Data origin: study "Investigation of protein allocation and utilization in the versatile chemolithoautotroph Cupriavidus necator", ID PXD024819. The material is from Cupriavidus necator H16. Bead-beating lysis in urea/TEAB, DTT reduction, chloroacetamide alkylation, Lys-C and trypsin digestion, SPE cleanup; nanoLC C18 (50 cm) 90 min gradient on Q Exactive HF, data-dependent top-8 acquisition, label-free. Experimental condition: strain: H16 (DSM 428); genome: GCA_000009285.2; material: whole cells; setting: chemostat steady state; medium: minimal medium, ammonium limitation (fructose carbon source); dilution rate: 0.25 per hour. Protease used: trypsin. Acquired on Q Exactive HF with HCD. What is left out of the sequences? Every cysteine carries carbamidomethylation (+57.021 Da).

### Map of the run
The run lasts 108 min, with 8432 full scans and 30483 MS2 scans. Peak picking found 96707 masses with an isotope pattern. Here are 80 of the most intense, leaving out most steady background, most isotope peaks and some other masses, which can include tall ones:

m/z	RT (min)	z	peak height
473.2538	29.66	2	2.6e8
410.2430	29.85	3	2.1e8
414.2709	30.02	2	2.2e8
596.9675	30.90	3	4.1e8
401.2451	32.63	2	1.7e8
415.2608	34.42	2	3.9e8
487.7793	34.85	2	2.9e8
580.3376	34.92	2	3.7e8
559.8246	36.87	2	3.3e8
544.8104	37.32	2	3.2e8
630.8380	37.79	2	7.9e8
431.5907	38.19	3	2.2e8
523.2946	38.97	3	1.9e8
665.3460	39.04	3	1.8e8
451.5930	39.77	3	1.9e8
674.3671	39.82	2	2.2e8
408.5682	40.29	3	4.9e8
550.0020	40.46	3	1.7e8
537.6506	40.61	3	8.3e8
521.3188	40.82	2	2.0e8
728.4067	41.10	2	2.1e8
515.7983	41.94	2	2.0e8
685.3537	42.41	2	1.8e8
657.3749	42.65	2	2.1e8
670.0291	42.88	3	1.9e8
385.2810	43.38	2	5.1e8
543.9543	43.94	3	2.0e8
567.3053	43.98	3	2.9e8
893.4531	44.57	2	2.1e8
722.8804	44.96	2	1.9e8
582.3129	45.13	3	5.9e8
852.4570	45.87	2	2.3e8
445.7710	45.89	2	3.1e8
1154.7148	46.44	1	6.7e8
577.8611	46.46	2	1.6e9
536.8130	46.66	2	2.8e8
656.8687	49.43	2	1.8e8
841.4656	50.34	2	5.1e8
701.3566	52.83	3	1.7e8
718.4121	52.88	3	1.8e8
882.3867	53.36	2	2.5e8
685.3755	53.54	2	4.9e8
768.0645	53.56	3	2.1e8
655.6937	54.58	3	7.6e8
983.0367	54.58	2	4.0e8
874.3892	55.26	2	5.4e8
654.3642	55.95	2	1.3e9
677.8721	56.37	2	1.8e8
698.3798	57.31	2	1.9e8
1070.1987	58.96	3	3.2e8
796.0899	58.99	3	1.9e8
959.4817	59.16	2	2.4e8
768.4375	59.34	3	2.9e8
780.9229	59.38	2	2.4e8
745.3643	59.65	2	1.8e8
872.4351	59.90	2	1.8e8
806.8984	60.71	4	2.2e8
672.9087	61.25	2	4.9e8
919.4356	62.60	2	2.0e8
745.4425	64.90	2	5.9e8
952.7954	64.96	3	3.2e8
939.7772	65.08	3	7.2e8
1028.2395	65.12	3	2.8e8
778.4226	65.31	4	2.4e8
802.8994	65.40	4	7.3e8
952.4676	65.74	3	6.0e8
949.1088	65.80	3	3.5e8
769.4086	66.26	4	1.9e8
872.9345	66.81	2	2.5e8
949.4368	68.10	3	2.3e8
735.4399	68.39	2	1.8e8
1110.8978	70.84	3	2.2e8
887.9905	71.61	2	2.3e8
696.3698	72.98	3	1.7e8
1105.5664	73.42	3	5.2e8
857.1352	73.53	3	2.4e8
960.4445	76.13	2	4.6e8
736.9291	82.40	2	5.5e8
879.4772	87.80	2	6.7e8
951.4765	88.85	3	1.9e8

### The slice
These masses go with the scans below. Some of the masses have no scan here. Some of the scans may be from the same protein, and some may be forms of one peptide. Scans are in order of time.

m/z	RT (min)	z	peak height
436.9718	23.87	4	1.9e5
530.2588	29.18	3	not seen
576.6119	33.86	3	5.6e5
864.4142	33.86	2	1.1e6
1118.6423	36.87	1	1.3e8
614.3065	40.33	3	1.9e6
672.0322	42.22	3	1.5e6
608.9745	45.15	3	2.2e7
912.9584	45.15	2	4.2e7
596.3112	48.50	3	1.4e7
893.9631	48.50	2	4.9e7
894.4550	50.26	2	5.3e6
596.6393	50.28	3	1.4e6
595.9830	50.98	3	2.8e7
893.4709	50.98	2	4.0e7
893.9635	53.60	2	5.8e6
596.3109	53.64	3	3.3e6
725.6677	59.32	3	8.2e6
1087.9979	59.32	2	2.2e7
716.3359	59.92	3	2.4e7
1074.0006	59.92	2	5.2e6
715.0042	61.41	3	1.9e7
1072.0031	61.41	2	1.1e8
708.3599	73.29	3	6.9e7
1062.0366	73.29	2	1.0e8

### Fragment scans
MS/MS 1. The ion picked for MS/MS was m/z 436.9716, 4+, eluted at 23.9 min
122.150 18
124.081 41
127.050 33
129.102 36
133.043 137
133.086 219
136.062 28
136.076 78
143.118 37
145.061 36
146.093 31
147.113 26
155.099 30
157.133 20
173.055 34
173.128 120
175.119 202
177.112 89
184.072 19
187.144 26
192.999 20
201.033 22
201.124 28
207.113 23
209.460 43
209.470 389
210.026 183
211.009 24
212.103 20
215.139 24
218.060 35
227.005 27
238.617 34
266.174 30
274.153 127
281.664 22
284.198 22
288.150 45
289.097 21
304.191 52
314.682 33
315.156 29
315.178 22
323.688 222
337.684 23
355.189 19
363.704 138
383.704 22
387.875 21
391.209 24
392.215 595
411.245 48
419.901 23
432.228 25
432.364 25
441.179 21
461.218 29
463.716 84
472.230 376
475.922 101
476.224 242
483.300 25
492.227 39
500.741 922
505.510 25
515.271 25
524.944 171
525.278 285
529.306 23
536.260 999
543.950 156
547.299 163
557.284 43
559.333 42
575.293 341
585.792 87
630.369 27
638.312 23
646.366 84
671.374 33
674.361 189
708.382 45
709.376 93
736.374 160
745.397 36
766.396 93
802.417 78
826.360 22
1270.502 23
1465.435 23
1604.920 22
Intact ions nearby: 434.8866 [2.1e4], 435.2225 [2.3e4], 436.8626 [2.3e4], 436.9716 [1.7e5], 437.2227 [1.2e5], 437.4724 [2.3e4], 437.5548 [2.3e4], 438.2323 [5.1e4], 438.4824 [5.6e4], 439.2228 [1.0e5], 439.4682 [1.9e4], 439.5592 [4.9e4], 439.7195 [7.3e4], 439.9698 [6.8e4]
Candidates, best first:
1. DGFRVVAGCGPNSPRR: confident, 99%
From: Acetoacetyl-CoA reductase (phaB, P14697)
Matched peaks: 536.260 is y10²⁺ | 500.741 is y9²⁺ | 392.215 is y7²⁺ | 472.230 is y8²⁺ | 575.293 is b5 | 525.278 is y14³⁺ isotope | 476.224 is b4 | 175.119 is y1 | 674.361 is b6 | 524.944 is y14³⁺ | 547.299 is a5 | 543.950 is y15³⁺ | 363.704 is y6²⁺ | 133.043 is Imm-C(cam) | 475.922 is y13³⁺ | 766.396 is y7-NH3 | 709.376 is y6-NH3 | 585.792 is y11²⁺ | 463.716 is y8-NH3²⁺ | 646.366 is a6 | 802.417 is b8 | 411.245 is y3-NH3 | 288.150 is b5²⁺ | 557.284 is b5-H2O | 492.227 is y9-NH3²⁺ | 145.061 is a2 | 745.397 is b7 | 218.060 is int GC | 173.055 is b2 | 238.617 is b4²⁺ | 315.156 is y8³⁺ | 337.684 is b6²⁺ | 383.704 is y7-NH3²⁺ | 315.178 is y5²⁺ | 289.097 is int AGC | 212.103 is int PN | 355.189 is y6-NH3²⁺

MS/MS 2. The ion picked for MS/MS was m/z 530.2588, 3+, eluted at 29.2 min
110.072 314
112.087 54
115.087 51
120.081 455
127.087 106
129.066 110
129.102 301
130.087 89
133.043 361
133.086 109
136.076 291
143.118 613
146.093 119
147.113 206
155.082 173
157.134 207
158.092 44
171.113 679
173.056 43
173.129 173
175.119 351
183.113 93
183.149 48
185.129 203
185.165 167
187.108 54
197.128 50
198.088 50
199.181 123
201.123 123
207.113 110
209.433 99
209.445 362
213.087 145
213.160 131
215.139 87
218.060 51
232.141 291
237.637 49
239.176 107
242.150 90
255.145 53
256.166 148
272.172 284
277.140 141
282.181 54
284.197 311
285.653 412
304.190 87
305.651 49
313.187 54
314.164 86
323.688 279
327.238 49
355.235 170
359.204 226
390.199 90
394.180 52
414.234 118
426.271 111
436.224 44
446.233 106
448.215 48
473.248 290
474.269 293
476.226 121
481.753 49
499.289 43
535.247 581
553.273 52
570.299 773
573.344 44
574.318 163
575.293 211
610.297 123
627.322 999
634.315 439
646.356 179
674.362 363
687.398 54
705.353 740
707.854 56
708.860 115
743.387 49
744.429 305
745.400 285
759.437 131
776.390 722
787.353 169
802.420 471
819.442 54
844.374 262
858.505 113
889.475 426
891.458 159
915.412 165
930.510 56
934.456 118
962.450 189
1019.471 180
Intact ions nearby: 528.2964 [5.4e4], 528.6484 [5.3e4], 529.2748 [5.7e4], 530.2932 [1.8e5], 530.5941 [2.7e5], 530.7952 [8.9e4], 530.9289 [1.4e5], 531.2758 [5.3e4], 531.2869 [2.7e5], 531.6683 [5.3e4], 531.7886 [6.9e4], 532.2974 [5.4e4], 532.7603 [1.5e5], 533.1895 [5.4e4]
Against scan 1, the neutral mass is about 156.10 Da lighter. Recurring here: that scan's b2, b4, b5, b6, b7, b8 and y1. Shifted by that mass, divided by the ion's charge: scan 1's y6²⁺ to 285.653 (y5²⁺ here), y7²⁺ to 314.164 (y6²⁺ here), y8²⁺ to 394.180 (y7²⁺ here).
Candidates, best first:
1. DGFRVVAGCGPNSPR: confident, 99%
From: Acetoacetyl-CoA reductase (phaB, P14697)
Matched peaks: 627.322 is y6 | 570.299 is y5 | 802.420 is b8 | 120.081 is Imm-F | 285.653 is y5²⁺ | 674.362 is b6 | 133.043 is Imm-C(cam) | 175.119 is y1 | 473.248 is y4 | 745.400 is b7 | 272.172 is y2 | 844.374 is y8 | 359.204 is y3 | 575.293 is b5 | 962.450 is b9 | 1019.471 is b10 | 787.353 is y7 | 915.412 is y9 | 277.140 is y5-NH3²⁺ | 610.297 is y6-NH3 | 476.226 is b4 | 934.456 is a9 | 708.860 is y13²⁺ | 314.164 is y6²⁺ | 112.087 is Imm-R-NH3 | 255.145 is y2-NH3 | 553.273 is y5-NH3 | 394.180 is y7²⁺ | 305.651 is y6-NH3²⁺ | 158.092 is y1-NH3 | 173.056 is b2

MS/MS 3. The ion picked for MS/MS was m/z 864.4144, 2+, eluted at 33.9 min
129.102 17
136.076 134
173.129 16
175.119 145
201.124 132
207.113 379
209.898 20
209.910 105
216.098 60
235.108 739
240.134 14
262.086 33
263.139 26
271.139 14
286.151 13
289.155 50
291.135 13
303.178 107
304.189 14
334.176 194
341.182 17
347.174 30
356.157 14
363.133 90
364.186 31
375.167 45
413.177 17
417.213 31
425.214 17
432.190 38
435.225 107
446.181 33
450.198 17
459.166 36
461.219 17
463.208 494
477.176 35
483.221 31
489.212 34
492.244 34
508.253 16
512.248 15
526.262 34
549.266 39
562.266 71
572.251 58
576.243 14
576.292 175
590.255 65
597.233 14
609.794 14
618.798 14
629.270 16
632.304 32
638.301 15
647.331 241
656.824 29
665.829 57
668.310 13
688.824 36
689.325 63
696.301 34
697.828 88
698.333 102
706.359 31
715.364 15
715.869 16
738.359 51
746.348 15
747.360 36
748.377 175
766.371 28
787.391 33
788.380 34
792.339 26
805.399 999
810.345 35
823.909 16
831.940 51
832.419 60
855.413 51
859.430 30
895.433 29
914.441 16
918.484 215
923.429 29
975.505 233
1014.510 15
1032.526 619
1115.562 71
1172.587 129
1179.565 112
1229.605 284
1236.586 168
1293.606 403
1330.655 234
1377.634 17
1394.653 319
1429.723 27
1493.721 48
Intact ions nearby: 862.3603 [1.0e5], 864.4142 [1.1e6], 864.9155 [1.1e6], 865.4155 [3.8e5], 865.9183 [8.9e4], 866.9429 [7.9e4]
Candidates, best first:
1. AYVTGGM[Oxidation]GGIGTAICQR: confident, 99%
From: Acetoacetyl-CoA reductase (phaB, P14697)
Matched peaks: 805.399 is y7 | 235.108 is b2 | 1032.526 is y10 | 463.208 is y3 | 1293.606 is y13 | 207.113 is a2 | 1394.653 is y14 | 1229.605 is y13-CH4SO | 647.331 is y5 | 1330.655 is y14-CH4SO | 975.505 is y9 | 918.484 is y8 | 334.176 is b3 | 748.377 is y6 | 576.292 is y4 | 1236.586 is y12 | 175.119 is y1 | 136.076 is Imm-Y | 201.124 is int VT | 1172.587 is y12-CH4SO | 1179.565 is y11 | 303.178 is y2 | 435.225 is b4 | 698.333 is y14²⁺ isotope | 363.133 is int TGGM[Oxidation] | 697.828 is y14²⁺ | 1115.562 is y11-CH4SO | 689.325 is b8-CH4SO | 216.098 is int TGG | 832.419 is precursor-CH4SO²⁺ | 665.829 is y14-CH4SO²⁺ | 855.413 is precursor-H2O²⁺ | 738.359 is y15-H2O²⁺ | 1493.721 is y15 | 375.167 is int M[Oxidation]GGI | 549.266 is b6 | 747.360 is y15²⁺ | 688.824 is y14-H2O²⁺ | 810.345 is b9 | 696.301 is b7 | 788.380 is y7-NH3 | 492.244 is b5 | 446.181 is y3-NH3 | 262.086 is int GGM[Oxidation] | 787.391 is y7-H2O | 632.304 is b7-CH4SO | 417.213 is b4-H2O | 364.186 is int YVT | 859.430 is b10-CH4SO | 895.433 is a10 | 923.429 is b10 | 1429.723 is y15-CH4SO | 263.139 is int YV | 792.339 is b9-H2O | 1377.634 is y14-NH3 | 715.869 is y15-CH4SO²⁺ isotope | 508.253 is y10-NH3²⁺ | 173.129 is int VT-CO | 746.348 is b9-CH4SO | 1014.510 is y10-H2O | 715.364 is y15-CH4SO²⁺ | 638.301 is y13-H2O²⁺ | 618.798 is y12²⁺ | 609.794 is y12-H2O²⁺ | 286.151 is y2-NH3 | 668.310 is a7

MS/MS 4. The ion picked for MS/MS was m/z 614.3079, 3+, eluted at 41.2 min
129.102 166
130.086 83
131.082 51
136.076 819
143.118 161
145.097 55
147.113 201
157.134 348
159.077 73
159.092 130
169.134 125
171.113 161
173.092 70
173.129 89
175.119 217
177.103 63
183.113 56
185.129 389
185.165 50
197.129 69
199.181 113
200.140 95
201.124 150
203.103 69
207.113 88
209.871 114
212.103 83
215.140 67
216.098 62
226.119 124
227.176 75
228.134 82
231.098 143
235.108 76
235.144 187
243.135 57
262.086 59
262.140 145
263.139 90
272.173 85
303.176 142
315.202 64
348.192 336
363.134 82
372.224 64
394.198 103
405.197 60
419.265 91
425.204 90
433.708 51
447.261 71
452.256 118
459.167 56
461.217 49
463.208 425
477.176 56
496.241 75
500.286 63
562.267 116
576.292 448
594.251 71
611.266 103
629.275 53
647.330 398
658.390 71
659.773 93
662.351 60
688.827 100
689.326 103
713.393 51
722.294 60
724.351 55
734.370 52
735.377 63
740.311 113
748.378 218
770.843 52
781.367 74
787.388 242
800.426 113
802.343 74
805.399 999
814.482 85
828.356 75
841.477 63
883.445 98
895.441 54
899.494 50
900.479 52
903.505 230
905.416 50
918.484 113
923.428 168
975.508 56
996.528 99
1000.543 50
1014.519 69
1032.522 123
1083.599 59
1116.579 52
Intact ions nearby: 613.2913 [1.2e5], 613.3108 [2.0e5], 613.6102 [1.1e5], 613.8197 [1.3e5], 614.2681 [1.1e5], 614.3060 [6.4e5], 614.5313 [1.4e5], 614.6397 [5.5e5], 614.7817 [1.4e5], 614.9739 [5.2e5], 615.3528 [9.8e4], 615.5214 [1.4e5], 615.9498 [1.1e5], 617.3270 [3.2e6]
Relative to scan 3, the neutral mass is about 113.09 Da heavier. The peaks in common include scan 3's y3, y4, y5, y6, y7, y8, y9 and y10. Moved by the same mass: scan 3's b2 to 348.192 (b3 here), b3 to 447.261 (b4 here), b6 to 662.351 (b7 here), b9 to 923.428 (b10 here).
Candidates, best first:
1. IAYVTGGM[Oxidation]GGIGTAICQR: confident, 99%
From: Acetoacetyl-CoA reductase (phaB, P14697)
Matched peaks: 805.399 is y7 | 136.076 is Imm-Y | 576.292 is y4 | 463.208 is y3 | 647.330 is y5 | 185.129 is b2 | 157.134 is a2 | 348.192 is b3 | 787.388 is y7-H2O | 748.378 is y6 | 175.119 is y1 | 235.144 is int YV-CO | 923.428 is b10 | 143.118 is int GI-CO | 171.113 is int GI | 201.124 is int VT | 303.176 is y2 | 1032.522 is y10 | 918.484 is y8 | 689.326 is y14-H2O²⁺ isotope | 394.198 is y7-H2O²⁺ | 688.827 is y14-H2O²⁺ | 419.265 is a4 | 263.139 is int YV | 173.129 is int VT-CO | 207.113 is int AY-CO | 363.134 is int TGGM[Oxidation] | 228.134 is int GGI | 235.108 is int AY | 159.077 is int TG | 447.261 is b4 | 173.092 is int TA | 1014.519 is y10-H2O | 216.098 is int TGG | 662.351 is b7 | 262.086 is int GGM[Oxidation] | 975.508 is y9 | 183.113 is int VT-H2O | 145.097 is int TA-CO | 900.479 is y8-H2O | 131.082 is int TG-CO | 905.416 is b10-H2O

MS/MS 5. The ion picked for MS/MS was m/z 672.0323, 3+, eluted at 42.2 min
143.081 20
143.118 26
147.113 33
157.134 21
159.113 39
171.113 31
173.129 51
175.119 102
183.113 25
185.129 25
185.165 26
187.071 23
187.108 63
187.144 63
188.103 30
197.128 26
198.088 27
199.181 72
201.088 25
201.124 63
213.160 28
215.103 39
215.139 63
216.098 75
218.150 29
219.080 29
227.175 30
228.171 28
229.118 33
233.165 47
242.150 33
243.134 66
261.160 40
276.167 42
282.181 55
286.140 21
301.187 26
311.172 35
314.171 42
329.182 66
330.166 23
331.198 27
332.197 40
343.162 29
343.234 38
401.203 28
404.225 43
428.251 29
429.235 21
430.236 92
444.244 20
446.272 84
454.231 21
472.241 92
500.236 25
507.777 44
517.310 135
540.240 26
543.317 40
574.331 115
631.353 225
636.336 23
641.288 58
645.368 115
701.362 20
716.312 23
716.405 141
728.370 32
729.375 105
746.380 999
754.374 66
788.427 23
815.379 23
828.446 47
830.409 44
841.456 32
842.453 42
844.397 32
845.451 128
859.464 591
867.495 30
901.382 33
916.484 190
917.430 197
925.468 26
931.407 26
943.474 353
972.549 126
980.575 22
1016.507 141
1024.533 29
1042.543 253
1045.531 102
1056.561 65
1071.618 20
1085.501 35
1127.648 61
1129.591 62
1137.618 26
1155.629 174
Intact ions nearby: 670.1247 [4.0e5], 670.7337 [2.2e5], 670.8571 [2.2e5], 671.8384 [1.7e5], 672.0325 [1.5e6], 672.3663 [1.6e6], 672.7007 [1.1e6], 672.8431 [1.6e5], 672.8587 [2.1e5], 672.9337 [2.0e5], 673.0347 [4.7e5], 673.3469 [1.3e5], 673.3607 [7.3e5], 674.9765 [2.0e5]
Candidates, best first:
1. VKSEVGEVDVLIN[Deamidated]NAGITR: fairly confident, 95%
From: Acetoacetyl-CoA reductase (phaB, P14697)
Matched peaks: 746.380 is y7 | 859.464 is y8 | 943.474 is b9 | 1042.543 is b10 | 631.353 is y6 | 1155.629 is b11 | 517.310 is y5 | 972.549 is y9 | 729.375 is b7 | 175.119 is y1 | 472.241 is b9²⁺ | 430.236 is y8²⁺ | 446.272 is y4 | 199.181 is int LI-CO | 201.124 is int EV-CO | 187.108 is int VD-CO | 215.139 is int IT | 187.144 is int IT-CO | 828.446 is b8 | 314.171 is int VDV | 276.167 is y2 | 543.317 is b5 | 215.103 is int VD | 229.118 is int EV | 242.150 is int AGI | 841.456 is y8-H2O | 728.370 is y7-H2O | 171.113 is int GI | 227.175 is int LI | 343.162 is int IN[Deamidated]N | 1024.533 is b10-H2O | 213.160 is int VL | 228.171 is b2 | 143.118 is int GI-CO | 925.468 is b9-H2O | 185.165 is int VL-CO | 197.128 is int IT-H2O | 1137.618 is b11-H2O | 187.071 is int GE | 286.140 is int EVG | 1071.618 is y10 | 444.244 is b4

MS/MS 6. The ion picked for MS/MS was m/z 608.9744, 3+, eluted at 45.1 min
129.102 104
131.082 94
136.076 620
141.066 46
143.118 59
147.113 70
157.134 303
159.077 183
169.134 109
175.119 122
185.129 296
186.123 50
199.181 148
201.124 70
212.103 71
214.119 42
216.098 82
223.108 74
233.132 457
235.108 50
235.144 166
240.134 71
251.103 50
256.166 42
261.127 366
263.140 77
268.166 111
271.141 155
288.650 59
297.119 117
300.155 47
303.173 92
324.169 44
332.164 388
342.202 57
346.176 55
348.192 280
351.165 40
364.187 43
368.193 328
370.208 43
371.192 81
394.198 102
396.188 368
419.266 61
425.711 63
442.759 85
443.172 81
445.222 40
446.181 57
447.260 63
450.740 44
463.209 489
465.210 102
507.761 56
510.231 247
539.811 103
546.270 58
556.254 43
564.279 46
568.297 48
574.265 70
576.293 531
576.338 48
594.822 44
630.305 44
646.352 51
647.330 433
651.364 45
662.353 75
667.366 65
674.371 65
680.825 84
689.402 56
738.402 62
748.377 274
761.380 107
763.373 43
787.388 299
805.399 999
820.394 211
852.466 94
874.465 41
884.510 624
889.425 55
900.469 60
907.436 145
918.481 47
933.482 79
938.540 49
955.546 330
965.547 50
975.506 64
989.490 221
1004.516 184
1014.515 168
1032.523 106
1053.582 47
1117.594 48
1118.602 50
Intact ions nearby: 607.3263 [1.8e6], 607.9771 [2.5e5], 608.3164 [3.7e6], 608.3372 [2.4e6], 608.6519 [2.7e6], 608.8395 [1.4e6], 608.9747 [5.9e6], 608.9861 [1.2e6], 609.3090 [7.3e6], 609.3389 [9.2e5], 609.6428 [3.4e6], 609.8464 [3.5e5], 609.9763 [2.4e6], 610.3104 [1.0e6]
Against scan 4, the neutral mass is about 16.00 Da lighter. The peaks in common include scan 4's y3, y4, y5, y6, y7, y8, y9 and y10. Shifted by that mass: scan 4's b10 to 907.436.
Candidates, best first:
1. IAYVTGGMGGIGTAICQR: confident, 99%
From: Acetoacetyl-CoA reductase (phaB, P14697)
Matched peaks: 805.399 is y7 | 136.076 is Imm-Y | 576.293 is y4 | 463.209 is y3 | 647.330 is y5 | 157.134 is a2 | 787.388 is y7-H2O | 185.129 is b2 | 348.192 is b3 | 748.377 is y6 | 159.077 is int TG | 1014.515 is y10-H2O | 235.144 is int YV-CO | 907.436 is b10 | 175.119 is y1 | 1032.523 is y10 | 394.198 is y7-H2O²⁺ | 131.082 is int TG-CO | 680.825 is y14-H2O²⁺ | 216.098 is int TGG | 263.140 is int YV | 662.353 is b7 | 201.124 is int VT | 975.506 is y9 | 447.260 is b4 | 419.266 is a4 | 900.469 is y8-H2O | 288.650 is y4²⁺ | 446.181 is y3-NH3 | 507.761 is y10-H2O²⁺ | 889.425 is b10-H2O | 235.108 is int AY | 918.481 is y8 | 141.066 is int TG-H2O | 630.305 is y5-NH3 | 324.169 is y5²⁺ | 450.740 is y8-H2O²⁺
Apparently also in the isolation window: YSLYCAVIVK (2+), giving 147.113 is y1 | 251.103 is b2 | 364.187 is b3 | 689.402 is y6 | 852.466 is y7 | 965.547 is y8

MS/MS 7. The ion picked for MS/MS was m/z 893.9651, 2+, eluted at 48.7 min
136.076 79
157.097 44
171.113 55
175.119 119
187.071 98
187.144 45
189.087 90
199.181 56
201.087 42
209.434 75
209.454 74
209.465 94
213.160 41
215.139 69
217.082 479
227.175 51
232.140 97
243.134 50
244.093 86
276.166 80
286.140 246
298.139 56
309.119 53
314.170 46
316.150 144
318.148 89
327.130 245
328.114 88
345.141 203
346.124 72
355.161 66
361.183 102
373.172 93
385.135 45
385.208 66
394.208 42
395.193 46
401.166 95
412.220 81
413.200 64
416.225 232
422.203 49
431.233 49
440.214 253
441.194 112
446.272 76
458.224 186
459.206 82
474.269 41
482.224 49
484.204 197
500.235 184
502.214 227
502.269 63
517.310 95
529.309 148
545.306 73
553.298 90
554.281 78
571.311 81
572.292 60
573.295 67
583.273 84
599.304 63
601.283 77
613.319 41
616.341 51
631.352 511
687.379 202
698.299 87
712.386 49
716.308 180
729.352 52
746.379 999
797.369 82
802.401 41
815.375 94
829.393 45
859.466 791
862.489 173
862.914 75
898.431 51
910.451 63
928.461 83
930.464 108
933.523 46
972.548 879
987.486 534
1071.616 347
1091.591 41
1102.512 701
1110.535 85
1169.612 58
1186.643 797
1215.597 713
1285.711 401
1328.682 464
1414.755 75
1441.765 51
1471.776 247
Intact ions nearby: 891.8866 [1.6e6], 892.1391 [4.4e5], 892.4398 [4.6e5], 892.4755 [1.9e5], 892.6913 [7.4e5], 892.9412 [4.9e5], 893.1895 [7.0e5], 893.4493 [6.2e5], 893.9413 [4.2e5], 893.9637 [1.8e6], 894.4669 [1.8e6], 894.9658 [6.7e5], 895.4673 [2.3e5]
Compared with scan 5, this peptide measures about 227.16 Da lighter. Shared peaks include that scan's y2, y4, y5, y6, y7, y8, y9 and y10. Shifted by that mass: that scan's b4 to 217.082 (b2 here), b5 to 316.150 (b3 here), b7 to 502.214 (b5 here), b8 to 601.283 (b6 here), b9 to 716.308 (b7 here).
Candidates, best first:
1. SEVGEVDVLIN[Deamidated]NAGITR: confident, 98%
From: Acetoacetyl-CoA reductase (phaB, P14697)
Matched peaks: 746.379 is y7 | 972.548 is y9 | 1186.643 is y11 | 859.466 is y8 | 631.352 is y6 | 217.082 is b2 | 1285.711 is y12 | 1071.616 is y10 | 1471.776 is y14 | 286.140 is int EVG | 502.214 is b5 | 484.204 is b5-H2O | 716.308 is b7 | 316.150 is b3 | 175.119 is y1 | 187.071 is int GE | 517.310 is y5 | 401.166 is int GEVD | 815.375 is b8 | 373.172 is b4 | 189.087 is a2 | 698.299 is b7-H2O | 583.273 is b6-H2O | 928.461 is b9 | 797.369 is b8-H2O | 276.166 is y2 | 601.283 is b6 | 446.272 is y4 | 1414.755 is y13 | 215.139 is int IT | 355.161 is b4-H2O | 385.208 is int VGEV | 910.451 is b9-H2O | 1169.612 is y11-NH3 | 199.181 is int LI-CO | 298.139 is b3-H2O | 171.113 is int GI | 729.352 is y7-NH3 | 227.175 is int LI | 314.170 is int VDV | 187.144 is int IT-CO | 157.097 is int VG | 213.160 is int VL

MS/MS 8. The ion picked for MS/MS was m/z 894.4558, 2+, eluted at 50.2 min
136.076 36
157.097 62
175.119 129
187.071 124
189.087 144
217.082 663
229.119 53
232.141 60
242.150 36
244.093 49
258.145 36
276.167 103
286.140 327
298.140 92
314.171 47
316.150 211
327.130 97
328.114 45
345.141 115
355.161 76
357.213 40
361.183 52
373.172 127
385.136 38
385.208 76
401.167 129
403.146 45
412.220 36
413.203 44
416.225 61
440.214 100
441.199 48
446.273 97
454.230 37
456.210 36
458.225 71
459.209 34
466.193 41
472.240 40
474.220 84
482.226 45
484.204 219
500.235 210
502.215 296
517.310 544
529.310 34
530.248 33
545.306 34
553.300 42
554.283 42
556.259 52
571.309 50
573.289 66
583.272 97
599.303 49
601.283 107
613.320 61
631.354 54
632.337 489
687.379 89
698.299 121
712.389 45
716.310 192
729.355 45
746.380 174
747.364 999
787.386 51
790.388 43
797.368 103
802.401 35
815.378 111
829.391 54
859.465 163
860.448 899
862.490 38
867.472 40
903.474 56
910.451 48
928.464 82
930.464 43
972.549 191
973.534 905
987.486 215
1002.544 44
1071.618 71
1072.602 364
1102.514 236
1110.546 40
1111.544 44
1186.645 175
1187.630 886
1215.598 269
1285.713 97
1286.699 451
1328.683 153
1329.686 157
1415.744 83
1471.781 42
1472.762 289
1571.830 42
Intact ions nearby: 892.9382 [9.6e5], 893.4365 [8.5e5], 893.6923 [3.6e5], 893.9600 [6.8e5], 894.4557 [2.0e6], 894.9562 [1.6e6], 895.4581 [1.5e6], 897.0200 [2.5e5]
Against scan 7, this peptide measures about 0.98 Da heavier. Recurring here: that scan's b6, b7, b8, b9, y1, y2, y4 and y5. Moved by the same mass: that scan's y6 to 632.337, y7 to 747.364, y8 to 860.448, y9 to 973.534, y10 to 1072.602.
Candidates, best first:
1. SEVGEVDVLIN[Deamidated]N[Deamidated]AGITR: confident, 98%
From: Acetoacetyl-CoA reductase (phaB, P14697)
Matched peaks: 747.364 is y7 | 973.534 is y9 | 860.448 is y8 | 1187.630 is y11 | 217.082 is b2 | 517.310 is y5 | 632.337 is y6 | 1286.699 is y12 | 1072.602 is y10 | 286.140 is int EVG | 502.215 is b5 | 1472.762 is y14 | 484.204 is b5-H2O | 316.150 is b3 | 716.310 is b7 | 189.087 is a2 | 175.119 is y1 | 401.167 is int GEVD | 373.172 is b4 | 187.071 is int GE | 698.299 is b7-H2O | 815.378 is b8 | 601.283 is b6 | 276.167 is y2 | 797.368 is b8-H2O | 446.273 is y4 | 583.272 is b6-H2O | 298.140 is b3-H2O | 474.220 is a5 | 1415.744 is y13 | 928.464 is b9 | 355.161 is b4-H2O | 385.208 is int VGEV | 573.289 is a6 | 157.097 is int VG | 229.119 is int EV | 787.386 is a8 | 244.093 is int N[Deamidated]AG | 910.451 is b9-H2O | 314.171 is int VDV | 729.355 is y7-H2O | 1571.830 is y15 | 242.150 is int AGI

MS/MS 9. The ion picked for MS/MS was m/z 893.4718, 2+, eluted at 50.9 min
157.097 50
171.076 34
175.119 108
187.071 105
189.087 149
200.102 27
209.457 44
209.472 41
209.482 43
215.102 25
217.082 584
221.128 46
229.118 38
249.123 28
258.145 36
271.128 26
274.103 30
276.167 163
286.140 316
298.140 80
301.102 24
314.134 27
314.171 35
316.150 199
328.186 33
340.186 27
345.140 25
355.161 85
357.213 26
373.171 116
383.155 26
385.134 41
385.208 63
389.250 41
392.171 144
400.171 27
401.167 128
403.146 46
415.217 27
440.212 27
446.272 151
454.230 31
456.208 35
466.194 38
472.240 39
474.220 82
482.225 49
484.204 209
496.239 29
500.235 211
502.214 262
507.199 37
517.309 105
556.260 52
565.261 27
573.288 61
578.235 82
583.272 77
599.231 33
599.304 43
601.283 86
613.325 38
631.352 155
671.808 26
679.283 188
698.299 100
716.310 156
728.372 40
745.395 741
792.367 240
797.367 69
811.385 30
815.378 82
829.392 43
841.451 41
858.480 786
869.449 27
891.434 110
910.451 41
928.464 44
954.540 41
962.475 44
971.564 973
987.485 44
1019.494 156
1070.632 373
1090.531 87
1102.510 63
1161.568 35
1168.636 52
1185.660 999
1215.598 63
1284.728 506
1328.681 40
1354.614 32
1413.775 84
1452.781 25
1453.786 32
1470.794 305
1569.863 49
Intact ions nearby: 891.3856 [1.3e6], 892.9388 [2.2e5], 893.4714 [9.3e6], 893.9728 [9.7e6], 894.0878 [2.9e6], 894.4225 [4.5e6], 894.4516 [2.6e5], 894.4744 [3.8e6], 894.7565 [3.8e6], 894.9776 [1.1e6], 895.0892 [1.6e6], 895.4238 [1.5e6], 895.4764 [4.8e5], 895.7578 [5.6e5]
Compared with scan 7, the neutral mass is about 0.99 Da lighter. Shared peaks include scan 7's b7, b8, b9, y1, y2, y4, y5 and y6. Shifted by that mass: scan 7's y7 to 745.395, y8 to 858.480, y9 to 971.564, y10 to 1070.632, y11 to 1185.660.
Candidates, best first:
1. SEVGEVDVLINNAGITR: confident, 99%
From: Acetoacetyl-CoA reductase (phaB, P14697)
Matched peaks: 1185.660 is y11 | 971.564 is y9 | 858.480 is y8 | 745.395 is y7 | 217.082 is b2 | 1284.728 is y12 | 1070.632 is y10 | 286.140 is int EVG | 1470.794 is y14 | 502.214 is b5 | 484.204 is b5-H2O | 316.150 is b3 | 276.167 is y2 | 716.310 is b7 | 631.352 is y6 | 446.272 is y4 | 189.087 is a2 | 401.167 is int GEVD | 373.171 is b4 | 175.119 is y1 | 187.071 is int GE | 517.309 is y5 | 698.299 is b7-H2O | 601.283 is b6 | 355.161 is b4-H2O | 1413.775 is y13 | 474.220 is a5 | 815.378 is b8 | 298.140 is b3-H2O | 583.272 is b6-H2O | 797.367 is b8-H2O | 385.208 is int VGEV | 573.288 is a6 | 1168.636 is y11-NH3 | 157.097 is int VG | 1569.863 is y15 | 928.464 is b9 | 841.451 is y8-NH3 | 389.250 is y3 | 954.540 is y9-NH3 | 910.451 is b9-H2O | 728.372 is y7-NH3 | 229.118 is int EV | 314.171 is int VDV | 328.186 is int DVL | 1453.786 is y14-H2O isotope | 1452.781 is y14-H2O | 215.102 is int VD

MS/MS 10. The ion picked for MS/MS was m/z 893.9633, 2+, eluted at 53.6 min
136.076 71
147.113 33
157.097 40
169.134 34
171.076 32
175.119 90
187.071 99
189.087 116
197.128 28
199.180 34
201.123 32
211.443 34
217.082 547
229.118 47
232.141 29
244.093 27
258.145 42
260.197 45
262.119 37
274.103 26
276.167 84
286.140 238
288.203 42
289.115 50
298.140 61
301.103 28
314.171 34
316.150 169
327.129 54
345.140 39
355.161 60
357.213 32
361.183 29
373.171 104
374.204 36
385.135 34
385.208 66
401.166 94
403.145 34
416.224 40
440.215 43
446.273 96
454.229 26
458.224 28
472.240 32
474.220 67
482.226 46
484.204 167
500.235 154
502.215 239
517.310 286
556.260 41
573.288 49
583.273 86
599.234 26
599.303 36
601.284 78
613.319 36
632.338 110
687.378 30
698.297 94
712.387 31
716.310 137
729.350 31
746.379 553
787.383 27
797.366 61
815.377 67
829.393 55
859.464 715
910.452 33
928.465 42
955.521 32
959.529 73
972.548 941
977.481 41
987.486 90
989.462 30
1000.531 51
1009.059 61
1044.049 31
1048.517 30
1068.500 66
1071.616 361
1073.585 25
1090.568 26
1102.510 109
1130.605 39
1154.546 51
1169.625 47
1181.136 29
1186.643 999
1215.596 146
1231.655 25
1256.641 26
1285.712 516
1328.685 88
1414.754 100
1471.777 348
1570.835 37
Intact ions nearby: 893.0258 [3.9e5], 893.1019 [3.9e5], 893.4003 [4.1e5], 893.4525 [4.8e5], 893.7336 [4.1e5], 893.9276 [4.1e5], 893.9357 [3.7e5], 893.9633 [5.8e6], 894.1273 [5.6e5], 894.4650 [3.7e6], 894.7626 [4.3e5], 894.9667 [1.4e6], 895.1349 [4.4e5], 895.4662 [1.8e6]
Same precursor as scan 7, but 5 min later. A modification may sit on another residue here, which would move the fragments between the two sites. The peaks in common include that scan's y7, y8, y9, y10, y11, y12, y13 and y14.
Candidates, best first:
1. SEVGEVDVLINN[Deamidated]AGITR: confident, 98%
From: Acetoacetyl-CoA reductase (phaB, P14697)
Matched peaks: 1186.643 is y11 | 972.548 is y9 | 859.464 is y8 | 746.379 is y7 | 217.082 is b2 | 1285.712 is y12 | 1071.616 is y10 | 1471.777 is y14 | 517.310 is y5 | 502.215 is b5 | 286.140 is int EVG | 316.150 is b3 | 484.204 is b5-H2O | 716.310 is b7 | 189.087 is a2 | 632.338 is y6 | 373.171 is b4 | 1414.754 is y13 | 187.071 is int GE | 446.273 is y4 | 698.297 is b7-H2O | 401.166 is int GEVD | 175.119 is y1 | 583.273 is b6-H2O | 276.167 is y2 | 601.284 is b6 | 815.377 is b8 | 474.220 is a5 | 385.208 is int VGEV | 298.140 is b3-H2O | 797.366 is b8-H2O | 355.161 is b4-H2O | 573.288 is a6 | 1169.625 is y11-NH3 | 229.118 is int EV | 928.465 is b9 | 157.097 is int VG | 1570.835 is y15 | 314.171 is int VDV | 910.452 is b9-H2O | 955.521 is y9-NH3 | 201.123 is int EV-CO | 729.350 is y7-NH3 | 787.383 is a8 | 244.093 is int N[Deamidated]AG

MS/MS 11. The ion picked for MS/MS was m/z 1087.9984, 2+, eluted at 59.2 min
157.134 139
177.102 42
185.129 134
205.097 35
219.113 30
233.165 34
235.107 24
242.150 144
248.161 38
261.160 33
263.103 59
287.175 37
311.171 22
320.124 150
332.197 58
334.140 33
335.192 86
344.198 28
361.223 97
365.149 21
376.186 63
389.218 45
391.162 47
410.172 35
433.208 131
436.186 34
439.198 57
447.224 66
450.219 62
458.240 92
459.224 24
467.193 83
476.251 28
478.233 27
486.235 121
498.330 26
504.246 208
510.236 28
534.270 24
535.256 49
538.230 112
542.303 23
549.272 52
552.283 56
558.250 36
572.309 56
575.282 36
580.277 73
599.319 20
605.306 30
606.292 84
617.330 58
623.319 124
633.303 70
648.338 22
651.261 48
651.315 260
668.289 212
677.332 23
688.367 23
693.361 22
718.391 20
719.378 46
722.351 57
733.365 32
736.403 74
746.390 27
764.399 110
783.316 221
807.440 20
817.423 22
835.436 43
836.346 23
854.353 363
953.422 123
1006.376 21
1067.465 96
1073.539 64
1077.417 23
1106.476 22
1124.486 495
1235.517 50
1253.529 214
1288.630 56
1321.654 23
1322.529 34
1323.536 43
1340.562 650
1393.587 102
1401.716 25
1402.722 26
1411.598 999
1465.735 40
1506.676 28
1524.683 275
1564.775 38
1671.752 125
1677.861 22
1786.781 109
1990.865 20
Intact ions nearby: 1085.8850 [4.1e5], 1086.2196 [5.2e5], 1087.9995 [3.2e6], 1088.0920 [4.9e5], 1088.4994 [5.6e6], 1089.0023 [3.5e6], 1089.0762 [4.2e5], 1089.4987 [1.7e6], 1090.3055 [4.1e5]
Candidates, best first:
1. ALGFDFIASEGNVADW[Dioxidation]DSTK: fairly confident, 90%
From: Acetoacetyl-CoA reductase (phaB, P14697)
Matched peaks: 1411.598 is y13 | 1340.562 is y12 | 1124.486 is y10 | 854.353 is y7 | 1524.683 is y14 | 651.315 is b6 | 783.316 is y6 | 1253.529 is y11 | 668.289 is y5 | 504.246 is b5 | 320.124 is int GFD | 242.150 is b3 | 157.134 is a2 | 185.129 is b2 | 433.208 is int LGFD | 1671.752 is y15 | 623.319 is a6 | 953.422 is y8 | 486.235 is b5-H2O | 764.399 is b7 | 1786.781 is y16 | 1393.587 is y13-H2O | 361.223 is a4 | 1067.465 is y9 | 335.192 is y3 | 467.193 is int GFDF | 736.403 is a7 | 633.303 is b6-H2O | 447.224 is int DFIA | 376.186 is int DFI | 450.219 is y4 | 263.103 is int FD | 332.197 is int FIA | 1235.517 is y11-H2O | 651.261 is y5-NH3 | 389.218 is b4 | 1323.536 is y12-NH3 | 835.436 is b8 | 177.102 is int GF-CO | 248.161 is y2 | 205.097 is int GF | 410.172 is int FDF | 233.165 is int FI-CO | 261.160 is int FI | 476.251 is a5 | 1506.676 is y14-H2O | 746.390 is b7-H2O | 235.107 is int FD-CO | 1321.654 is b13 | 836.346 is y7-H2O | 1106.476 is y10-H2O | 817.423 is b8-H2O | 807.440 is a8 | 1990.865 is y18

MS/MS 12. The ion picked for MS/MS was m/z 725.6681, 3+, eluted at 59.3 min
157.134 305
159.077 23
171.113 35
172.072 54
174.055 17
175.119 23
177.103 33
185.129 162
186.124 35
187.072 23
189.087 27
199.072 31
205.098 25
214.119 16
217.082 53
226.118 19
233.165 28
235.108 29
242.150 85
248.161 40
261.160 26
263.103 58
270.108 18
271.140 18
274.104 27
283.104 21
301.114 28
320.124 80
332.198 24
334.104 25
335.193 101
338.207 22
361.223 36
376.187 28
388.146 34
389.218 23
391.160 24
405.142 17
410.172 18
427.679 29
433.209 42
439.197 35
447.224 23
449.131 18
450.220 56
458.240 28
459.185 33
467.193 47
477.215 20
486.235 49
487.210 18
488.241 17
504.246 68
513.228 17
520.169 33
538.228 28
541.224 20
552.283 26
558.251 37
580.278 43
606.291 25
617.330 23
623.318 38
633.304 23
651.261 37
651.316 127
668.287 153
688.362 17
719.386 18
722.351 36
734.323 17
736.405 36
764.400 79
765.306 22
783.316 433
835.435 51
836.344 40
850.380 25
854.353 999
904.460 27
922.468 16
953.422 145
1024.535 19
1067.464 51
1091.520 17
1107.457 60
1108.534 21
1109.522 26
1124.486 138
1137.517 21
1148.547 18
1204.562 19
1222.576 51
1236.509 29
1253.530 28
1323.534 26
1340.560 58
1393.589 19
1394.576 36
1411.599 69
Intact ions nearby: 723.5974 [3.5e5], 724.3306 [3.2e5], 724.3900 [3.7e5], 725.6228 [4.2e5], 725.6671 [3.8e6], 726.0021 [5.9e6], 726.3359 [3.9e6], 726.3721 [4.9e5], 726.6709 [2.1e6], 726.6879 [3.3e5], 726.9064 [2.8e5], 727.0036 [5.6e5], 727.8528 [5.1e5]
Same neutral mass as scan 11, in a different charge state and at about the same time. Shared peaks include that scan's y6, y7, y8, y9, y10, y11, y12 and y13.
Candidates, best first:
1. ALGFDFIASEGNVADW[Dioxidation]DSTK: fairly confident, 90%
From: Acetoacetyl-CoA reductase (phaB, P14697)
Matched peaks: 854.353 is y7 | 783.316 is y6 | 157.134 is a2 | 185.129 is b2 | 668.287 is y5 | 953.422 is y8 | 1124.486 is y10 | 651.316 is b6 | 335.193 is y3 | 242.150 is b3 | 320.124 is int GFD | 764.400 is b7 | 1411.599 is y13 | 504.246 is b5 | 1107.457 is y10-NH3 | 263.103 is int FD | 1340.560 is y12 | 450.220 is y4 | 172.072 is int GN | 217.082 is int SE | 1222.576 is b12 | 1067.464 is y9 | 835.435 is b8 | 486.235 is b5-H2O | 467.193 is int GFDF | 433.209 is int LGFD | 248.161 is y2 | 836.344 is y7-H2O | 623.318 is a6 | 651.261 is y5-NH3 | 736.405 is a7 | 1394.576 is y13-NH3 | 361.223 is a4 | 171.113 is int LG | 186.124 is int NV-CO | 388.146 is int SEGN | 177.103 is int GF-CO | 520.169 is int ADW[Dioxidation]D | 199.072 is int SE-H2O | 235.108 is int FD-CO | 1236.509 is y11-NH3 | 427.679 is y7²⁺ | 233.165 is int FI-CO | 376.187 is int DFI | 301.114 is int EGN | 1253.530 is y11 | 189.087 is int ST | 274.104 is int SEG | 904.460 is b9-H2O | 1323.534 is y12-NH3 | 261.160 is int FI | 205.098 is int GF | 334.104 is int DW[Dioxidation] | 332.198 is int FIA | 633.304 is b6-H2O | 187.072 is int EG | 389.218 is b4 | 447.224 is int DFIA | 159.077 is int AS | 765.306 is y6-H2O | 283.104 is int EGN-H2O | 1108.534 is b11 | 477.215 is y8²⁺ | 1204.562 is b12-H2O | 1393.589 is y13-H2O | 410.172 is int FDF | 449.131 is int DW[Dioxidation]D | 271.140 is int GNV | 405.142 is int ADW[Dioxidation] | 214.119 is int NV | 922.468 is b9

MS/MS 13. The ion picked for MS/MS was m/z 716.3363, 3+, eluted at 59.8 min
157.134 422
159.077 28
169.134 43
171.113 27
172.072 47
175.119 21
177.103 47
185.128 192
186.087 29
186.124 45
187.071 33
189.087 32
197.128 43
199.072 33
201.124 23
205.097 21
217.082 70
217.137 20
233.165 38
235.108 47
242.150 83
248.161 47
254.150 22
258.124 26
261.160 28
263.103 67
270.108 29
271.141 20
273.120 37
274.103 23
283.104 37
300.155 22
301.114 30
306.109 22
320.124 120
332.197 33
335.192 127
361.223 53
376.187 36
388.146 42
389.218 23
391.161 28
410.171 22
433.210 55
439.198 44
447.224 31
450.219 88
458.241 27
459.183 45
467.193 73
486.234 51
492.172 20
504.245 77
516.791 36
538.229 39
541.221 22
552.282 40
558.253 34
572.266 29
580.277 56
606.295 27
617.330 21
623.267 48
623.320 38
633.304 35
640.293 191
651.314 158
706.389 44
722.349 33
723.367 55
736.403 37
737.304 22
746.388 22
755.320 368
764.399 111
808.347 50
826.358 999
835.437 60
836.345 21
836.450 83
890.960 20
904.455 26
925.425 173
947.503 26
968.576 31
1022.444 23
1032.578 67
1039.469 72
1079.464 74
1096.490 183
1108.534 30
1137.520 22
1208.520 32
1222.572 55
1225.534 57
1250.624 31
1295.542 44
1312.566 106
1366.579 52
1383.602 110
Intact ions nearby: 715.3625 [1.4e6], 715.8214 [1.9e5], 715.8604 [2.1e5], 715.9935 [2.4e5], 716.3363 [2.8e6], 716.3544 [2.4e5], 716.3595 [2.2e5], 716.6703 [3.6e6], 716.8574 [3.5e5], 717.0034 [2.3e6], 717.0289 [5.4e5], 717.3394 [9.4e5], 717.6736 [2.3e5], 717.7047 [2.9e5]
Against scan 11, this peptide measures about 28.00 Da lighter. The peaks in common include that scan's b4, b5, b6, b7, b8, y2, y3 and y4. Moved by the same mass: that scan's y5 to 640.293, y6 to 755.320, y7 to 826.358, y8 to 925.425, y9 to 1039.469.
Candidates, best first:
1. ALGFDFIASEGNVADW[Trp->Kynurenin]DSTK: fairly confident, 90%
From: Acetoacetyl-CoA reductase (phaB, P14697)
Matched peaks: 826.358 is y7 | 157.134 is a2 | 755.320 is y6 | 185.128 is b2 | 640.293 is y5 | 1096.490 is y10 | 925.425 is y8 | 651.314 is b6 | 335.192 is y3 | 320.124 is int GFD | 764.399 is b7 | 1383.602 is y13 | 1312.566 is y12 | 450.219 is y4 | 242.150 is b3 | 504.245 is b5 | 1079.464 is y10-NH3 | 467.193 is int GFDF | 1039.469 is y9 | 217.082 is int SE | 263.103 is int FD | 835.437 is b8 | 1225.534 is y11 | 1222.572 is b12 | 433.210 is int LGFD | 361.223 is a4 | 1366.579 is y13-NH3 | 486.234 is b5-H2O | 808.347 is y7-H2O | 623.267 is y5-NH3 | 248.161 is y2 | 172.072 is int GN | 177.103 is int GF-CO | 235.108 is int FD-CO | 1295.542 is y12-NH3 | 388.146 is int SEGN | 233.165 is int FI-CO | 623.320 is a6 | 283.104 is int EGN-H2O | 736.403 is a7 | 376.187 is int DFI | 633.304 is b6-H2O | 332.197 is int FIA | 199.072 is int SE-H2O | 187.071 is int EG | 189.087 is int ST | 447.224 is int DFIA | 301.114 is int EGN | 1108.534 is b11 | 261.160 is int FI | 159.077 is int AS | 171.113 is int LG | 904.455 is b9-H2O | 389.218 is b4 | 1022.444 is y9-NH3 | 274.103 is int SEG | 306.109 is int DW[Trp->Kynurenin] | 410.171 is int FDF | 737.304 is y6-H2O | 746.388 is b7-H2O | 205.097 is int GF | 492.172 is int ADW[Trp->Kynurenin]D | 271.141 is int GNV

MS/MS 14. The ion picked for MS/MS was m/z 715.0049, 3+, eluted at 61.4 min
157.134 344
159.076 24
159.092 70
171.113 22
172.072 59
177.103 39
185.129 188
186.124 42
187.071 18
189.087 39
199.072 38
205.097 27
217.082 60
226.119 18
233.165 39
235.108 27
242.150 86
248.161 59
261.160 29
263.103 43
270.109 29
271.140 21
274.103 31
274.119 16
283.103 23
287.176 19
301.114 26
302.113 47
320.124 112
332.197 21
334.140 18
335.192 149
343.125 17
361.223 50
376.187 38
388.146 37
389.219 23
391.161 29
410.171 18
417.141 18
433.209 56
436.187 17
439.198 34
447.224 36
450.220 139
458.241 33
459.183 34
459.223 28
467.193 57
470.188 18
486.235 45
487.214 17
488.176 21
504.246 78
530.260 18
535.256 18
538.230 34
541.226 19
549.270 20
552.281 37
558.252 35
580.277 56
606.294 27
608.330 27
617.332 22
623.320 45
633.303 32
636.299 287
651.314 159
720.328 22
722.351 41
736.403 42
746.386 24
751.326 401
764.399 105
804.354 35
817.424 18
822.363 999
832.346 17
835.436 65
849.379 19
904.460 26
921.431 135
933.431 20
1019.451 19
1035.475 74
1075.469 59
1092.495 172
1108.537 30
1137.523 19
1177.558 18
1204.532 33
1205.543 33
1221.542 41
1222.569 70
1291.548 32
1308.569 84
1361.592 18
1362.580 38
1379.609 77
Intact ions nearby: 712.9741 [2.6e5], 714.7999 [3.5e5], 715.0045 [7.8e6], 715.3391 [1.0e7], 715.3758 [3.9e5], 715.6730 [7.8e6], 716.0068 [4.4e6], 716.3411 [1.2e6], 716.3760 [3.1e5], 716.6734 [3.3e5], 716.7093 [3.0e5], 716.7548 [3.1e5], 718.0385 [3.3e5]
Against scan 13, this peptide measures about 3.99 Da lighter. Shared peaks include scan 13's b6, b7, b8, b11, b12, y2, y3 and y4. Shifted by that mass: scan 13's y5 to 636.299, y6 to 751.326, y7 to 822.363, y8 to 921.431, y9 to 1035.475.
Candidates, best first:
1. ALGFDFIASEGNVADWDSTK: confident, 99%
From: Acetoacetyl-CoA reductase (phaB, P14697)
Matched peaks: 822.363 is y7 | 751.326 is y6 | 157.134 is a2 | 636.299 is y5 | 185.129 is b2 | 1092.495 is y10 | 651.314 is b6 | 335.192 is y3 | 450.220 is y4 | 921.431 is y8 | 320.124 is int GFD | 764.399 is b7 | 242.150 is b3 | 1308.569 is y12 | 504.246 is b5 | 1379.609 is y13 | 1035.475 is y9 | 1222.569 is b12 | 835.436 is b8 | 217.082 is int SE | 1075.469 is y10-NH3 | 172.072 is int GN | 248.161 is y2 | 467.193 is int GFDF | 433.209 is int LGFD | 361.223 is a4 | 302.113 is int DW | 486.235 is b5-H2O | 623.320 is a6 | 263.103 is int FD | 736.403 is a7 | 1221.542 is y11 | 233.165 is int FI-CO | 189.087 is int ST | 177.103 is int GF-CO | 1362.580 is y13-NH3 | 376.187 is int DFI | 199.072 is int SE-H2O | 388.146 is int SEGN | 447.224 is int DFIA | 804.354 is y7-H2O | 1205.543 is b12-NH3 | 633.303 is b6-H2O | 1291.548 is y12-NH3 | 274.103 is int SEG | 1108.537 is b11 | 261.160 is int FI | 235.108 is int FD-CO | 205.097 is int GF | 301.114 is int EGN | 904.460 is b9-H2O | 159.076 is int AS | 746.386 is b7-H2O | 283.103 is int EGN-H2O | 389.219 is b4 | 171.113 is int LG | 332.197 is int FIA | 488.176 is int ADWD | 271.140 is int GNV | 187.071 is int EG | 817.424 is b8-H2O | 410.171 is int FDF | 417.141 is int DWD | 1361.592 is y13-H2O | 274.119 is int DW-CO

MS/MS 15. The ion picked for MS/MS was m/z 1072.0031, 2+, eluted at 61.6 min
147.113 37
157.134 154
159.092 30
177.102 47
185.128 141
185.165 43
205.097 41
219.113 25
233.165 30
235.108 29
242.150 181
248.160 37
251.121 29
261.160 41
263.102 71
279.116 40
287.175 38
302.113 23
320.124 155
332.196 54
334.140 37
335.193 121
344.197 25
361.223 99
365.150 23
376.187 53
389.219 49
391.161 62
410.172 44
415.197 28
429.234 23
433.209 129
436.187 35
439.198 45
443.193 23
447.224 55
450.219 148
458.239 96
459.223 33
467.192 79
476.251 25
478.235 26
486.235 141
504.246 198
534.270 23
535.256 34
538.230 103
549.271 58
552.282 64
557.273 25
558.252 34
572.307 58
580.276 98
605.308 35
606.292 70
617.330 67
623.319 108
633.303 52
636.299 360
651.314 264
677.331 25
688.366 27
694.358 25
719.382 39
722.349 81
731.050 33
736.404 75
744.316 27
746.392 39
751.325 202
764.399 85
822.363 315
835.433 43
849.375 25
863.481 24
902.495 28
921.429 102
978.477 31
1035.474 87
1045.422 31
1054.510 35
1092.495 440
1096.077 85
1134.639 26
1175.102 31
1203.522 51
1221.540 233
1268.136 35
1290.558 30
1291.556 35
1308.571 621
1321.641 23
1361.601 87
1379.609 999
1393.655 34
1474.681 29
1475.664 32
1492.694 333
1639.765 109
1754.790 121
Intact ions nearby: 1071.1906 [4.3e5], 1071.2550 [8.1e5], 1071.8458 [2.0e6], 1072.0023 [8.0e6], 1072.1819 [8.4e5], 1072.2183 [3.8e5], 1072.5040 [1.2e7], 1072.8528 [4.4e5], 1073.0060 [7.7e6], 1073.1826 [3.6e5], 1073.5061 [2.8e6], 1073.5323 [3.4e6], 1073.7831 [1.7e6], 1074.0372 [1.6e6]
The same neutral mass as scan 14, in a different charge state and at about the same time. Shared peaks include scan 14's y6, y7, y8, y9, y10, y11, y12 and y13.
Candidates, best first:
1. ALGFDFIASEGNVADWDSTK: confident, 99%
From: Acetoacetyl-CoA reductase (phaB, P14697)
Matched peaks: 1379.609 is y13 | 1308.571 is y12 | 1092.495 is y10 | 636.299 is y5 | 1492.694 is y14 | 822.363 is y7 | 651.314 is b6 | 1221.540 is y11 | 751.325 is y6 | 504.246 is b5 | 242.150 is b3 | 320.124 is int GFD | 157.134 is a2 | 450.219 is y4 | 486.235 is b5-H2O | 185.128 is b2 | 433.209 is int LGFD | 335.193 is y3 | 1754.790 is y16 | 1639.765 is y15 | 623.319 is a6 | 921.429 is y8 | 361.223 is a4 | 1035.474 is y9 | 1361.601 is y13-H2O | 764.399 is b7 | 467.192 is int GFDF | 736.404 is a7 | 263.102 is int FD | 447.224 is int DFIA | 332.196 is int FIA | 376.187 is int DFI | 633.303 is b6-H2O | 1203.522 is y11-H2O | 389.219 is b4 | 177.102 is int GF-CO | 410.172 is int FDF | 835.433 is b8 | 205.097 is int GF | 261.160 is int FI | 746.392 is b7-H2O | 147.113 is y1 | 248.160 is y2 | 1291.556 is y12-NH3 | 1475.664 is y14-NH3 | 159.092 is Imm-W | 233.165 is int FI-CO | 1290.558 is y12-H2O | 235.108 is int FD-CO | 1474.681 is y14-H2O | 476.251 is a5 | 302.113 is int DW | 1321.641 is b13

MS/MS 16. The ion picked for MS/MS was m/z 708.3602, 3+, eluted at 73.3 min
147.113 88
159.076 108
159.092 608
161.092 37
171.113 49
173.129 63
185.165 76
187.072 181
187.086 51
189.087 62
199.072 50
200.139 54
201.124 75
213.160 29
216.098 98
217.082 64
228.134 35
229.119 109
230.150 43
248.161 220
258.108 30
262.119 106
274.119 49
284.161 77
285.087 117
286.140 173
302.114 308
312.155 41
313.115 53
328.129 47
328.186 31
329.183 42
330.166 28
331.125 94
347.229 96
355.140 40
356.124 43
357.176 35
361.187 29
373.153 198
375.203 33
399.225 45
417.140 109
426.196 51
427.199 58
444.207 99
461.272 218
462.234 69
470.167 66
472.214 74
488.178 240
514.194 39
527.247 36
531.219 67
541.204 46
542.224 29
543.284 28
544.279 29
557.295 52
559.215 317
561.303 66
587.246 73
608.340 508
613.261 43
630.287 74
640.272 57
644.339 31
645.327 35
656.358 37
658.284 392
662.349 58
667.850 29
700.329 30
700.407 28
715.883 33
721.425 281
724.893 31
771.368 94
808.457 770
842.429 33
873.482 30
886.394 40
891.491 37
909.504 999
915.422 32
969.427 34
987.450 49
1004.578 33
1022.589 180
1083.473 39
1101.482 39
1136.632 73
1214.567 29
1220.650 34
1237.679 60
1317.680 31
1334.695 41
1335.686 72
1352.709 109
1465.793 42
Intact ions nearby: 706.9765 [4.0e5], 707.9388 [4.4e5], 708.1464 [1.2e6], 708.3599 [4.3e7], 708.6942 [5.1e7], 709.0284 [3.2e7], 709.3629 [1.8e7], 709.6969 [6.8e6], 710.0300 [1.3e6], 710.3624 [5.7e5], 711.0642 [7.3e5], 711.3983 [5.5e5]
Candidates, best first:
1. ADWDAVIDTNLTSLFNVTK: confident, 99%
From: Acetoacetyl-CoA reductase (phaB, P14697)
Matched peaks: 909.504 is y8 | 808.457 is y7 | 159.092 is Imm-W | 608.340 is y5 | 658.284 is b6 | 559.215 is b5 | 302.114 is int DW | 721.425 is y6 | 488.178 is b4 | 248.161 is y2 | 461.272 is y4 | 373.153 is b3 | 187.072 is b2 | 1022.589 is y9 | 286.140 is int DAV | 229.119 is int ID | 417.140 is int DWD | 1352.709 is y12 | 159.076 is a2 | 262.119 is int FN | 444.207 is int IDTN | 216.098 is int TN | 347.229 is y3 | 331.125 is int DTN | 771.368 is b7 | 147.113 is y1 | 185.165 is int VI-CO | 201.124 is int SL | 630.287 is a6 | 1136.632 is y10 | 1335.686 is y12-NH3 | 462.234 is int SLFN | 531.219 is a5 | 470.167 is b4-H2O | 217.082 is int DT | 173.129 is int SL-CO | 189.087 is int TS | 1237.679 is y11 | 640.272 is b6-H2O | 200.139 is int NL-CO | 313.115 is int DTN-H2O | 199.072 is int DT-H2O | 987.450 is b9 | 274.119 is int DW-CO | 171.113 is int AV | 541.204 is b5-H2O | 399.225 is int DAVI | 230.150 is y2-H2O | 329.183 is int TNL | 1465.793 is y13 | 312.155 is int IDT-H2O | 1334.695 is y12-H2O | 355.140 is b3-H2O | 886.394 is b8 | 1101.482 is b10 | 1083.473 is b10-H2O | 161.092 is int TS-CO | 891.491 is y8-H2O | 228.134 is int NL | 969.427 is b9-H2O | 1220.650 is y11-NH3 | 1004.578 is y9-H2O | 375.203 is int LFN | 328.186 is int VID | 724.893 is y13-NH3²⁺ | 667.850 is y12-H2O²⁺ | 213.160 is int VI | 361.187 is int FNV | 1214.567 is b11 | 330.166 is int IDT

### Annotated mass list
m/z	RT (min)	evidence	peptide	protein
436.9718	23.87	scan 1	DGFRVVAGCGPNSPRR	phaB
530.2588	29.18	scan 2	DGFRVVAGCGPNSPR	phaB
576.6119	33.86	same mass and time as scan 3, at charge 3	AYVTGGM[Oxidation]GGIGTAICQR	phaB
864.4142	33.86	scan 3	AYVTGGM[Oxidation]GGIGTAICQR	phaB
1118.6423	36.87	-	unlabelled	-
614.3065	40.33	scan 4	IAYVTGGM[Oxidation]GGIGTAICQR	phaB
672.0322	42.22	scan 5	VKSEVGEVDVLIN[Deamidated]NAGITR	phaB
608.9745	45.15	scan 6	IAYVTGGMGGIGTAICQR	phaB
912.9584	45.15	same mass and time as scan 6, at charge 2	IAYVTGGMGGIGTAICQR	phaB
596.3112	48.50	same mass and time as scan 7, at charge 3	SEVGEVDVLIN[Deamidated]NAGITR	phaB
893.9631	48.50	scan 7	SEVGEVDVLIN[Deamidated]NAGITR	phaB
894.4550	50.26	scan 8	SEVGEVDVLIN[Deamidated]N[Deamidated]AGITR	phaB
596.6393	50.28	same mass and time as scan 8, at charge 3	SEVGEVDVLIN[Deamidated]N[Deamidated]AGITR	phaB
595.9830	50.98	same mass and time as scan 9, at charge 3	SEVGEVDVLINNAGITR	phaB
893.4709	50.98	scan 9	SEVGEVDVLINNAGITR	phaB
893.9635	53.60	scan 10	SEVGEVDVLINN[Deamidated]AGITR	phaB
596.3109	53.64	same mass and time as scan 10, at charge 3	SEVGEVDVLINN[Deamidated]AGITR	phaB
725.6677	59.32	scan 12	ALGFDFIASEGNVADW[Dioxidation]DSTK	phaB
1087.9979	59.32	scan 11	ALGFDFIASEGNVADW[Dioxidation]DSTK	phaB
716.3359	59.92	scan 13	ALGFDFIASEGNVADW[Trp->Kynurenin]DSTK	phaB
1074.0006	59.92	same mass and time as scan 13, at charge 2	ALGFDFIASEGNVADW[Trp->Kynurenin]DSTK	phaB
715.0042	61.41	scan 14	ALGFDFIASEGNVADWDSTK	phaB
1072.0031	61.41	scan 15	ALGFDFIASEGNVADWDSTK	phaB
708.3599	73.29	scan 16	ADWDAVIDTNLTSLFNVTK	phaB
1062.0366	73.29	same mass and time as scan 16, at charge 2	ADWDAVIDTNLTSLFNVTK	phaB

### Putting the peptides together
- Scans 1, 2, 3, 4, 5, 6, 7, 8, 9, 10, 11, 12, 13, 14, 15 and 16: 8 peptides of Acetoacetyl-CoA reductase (phaB, P14697). These scans cover residues 5-22, 26-41, 50-69, 75-93 and 103-121 of its 246 residues.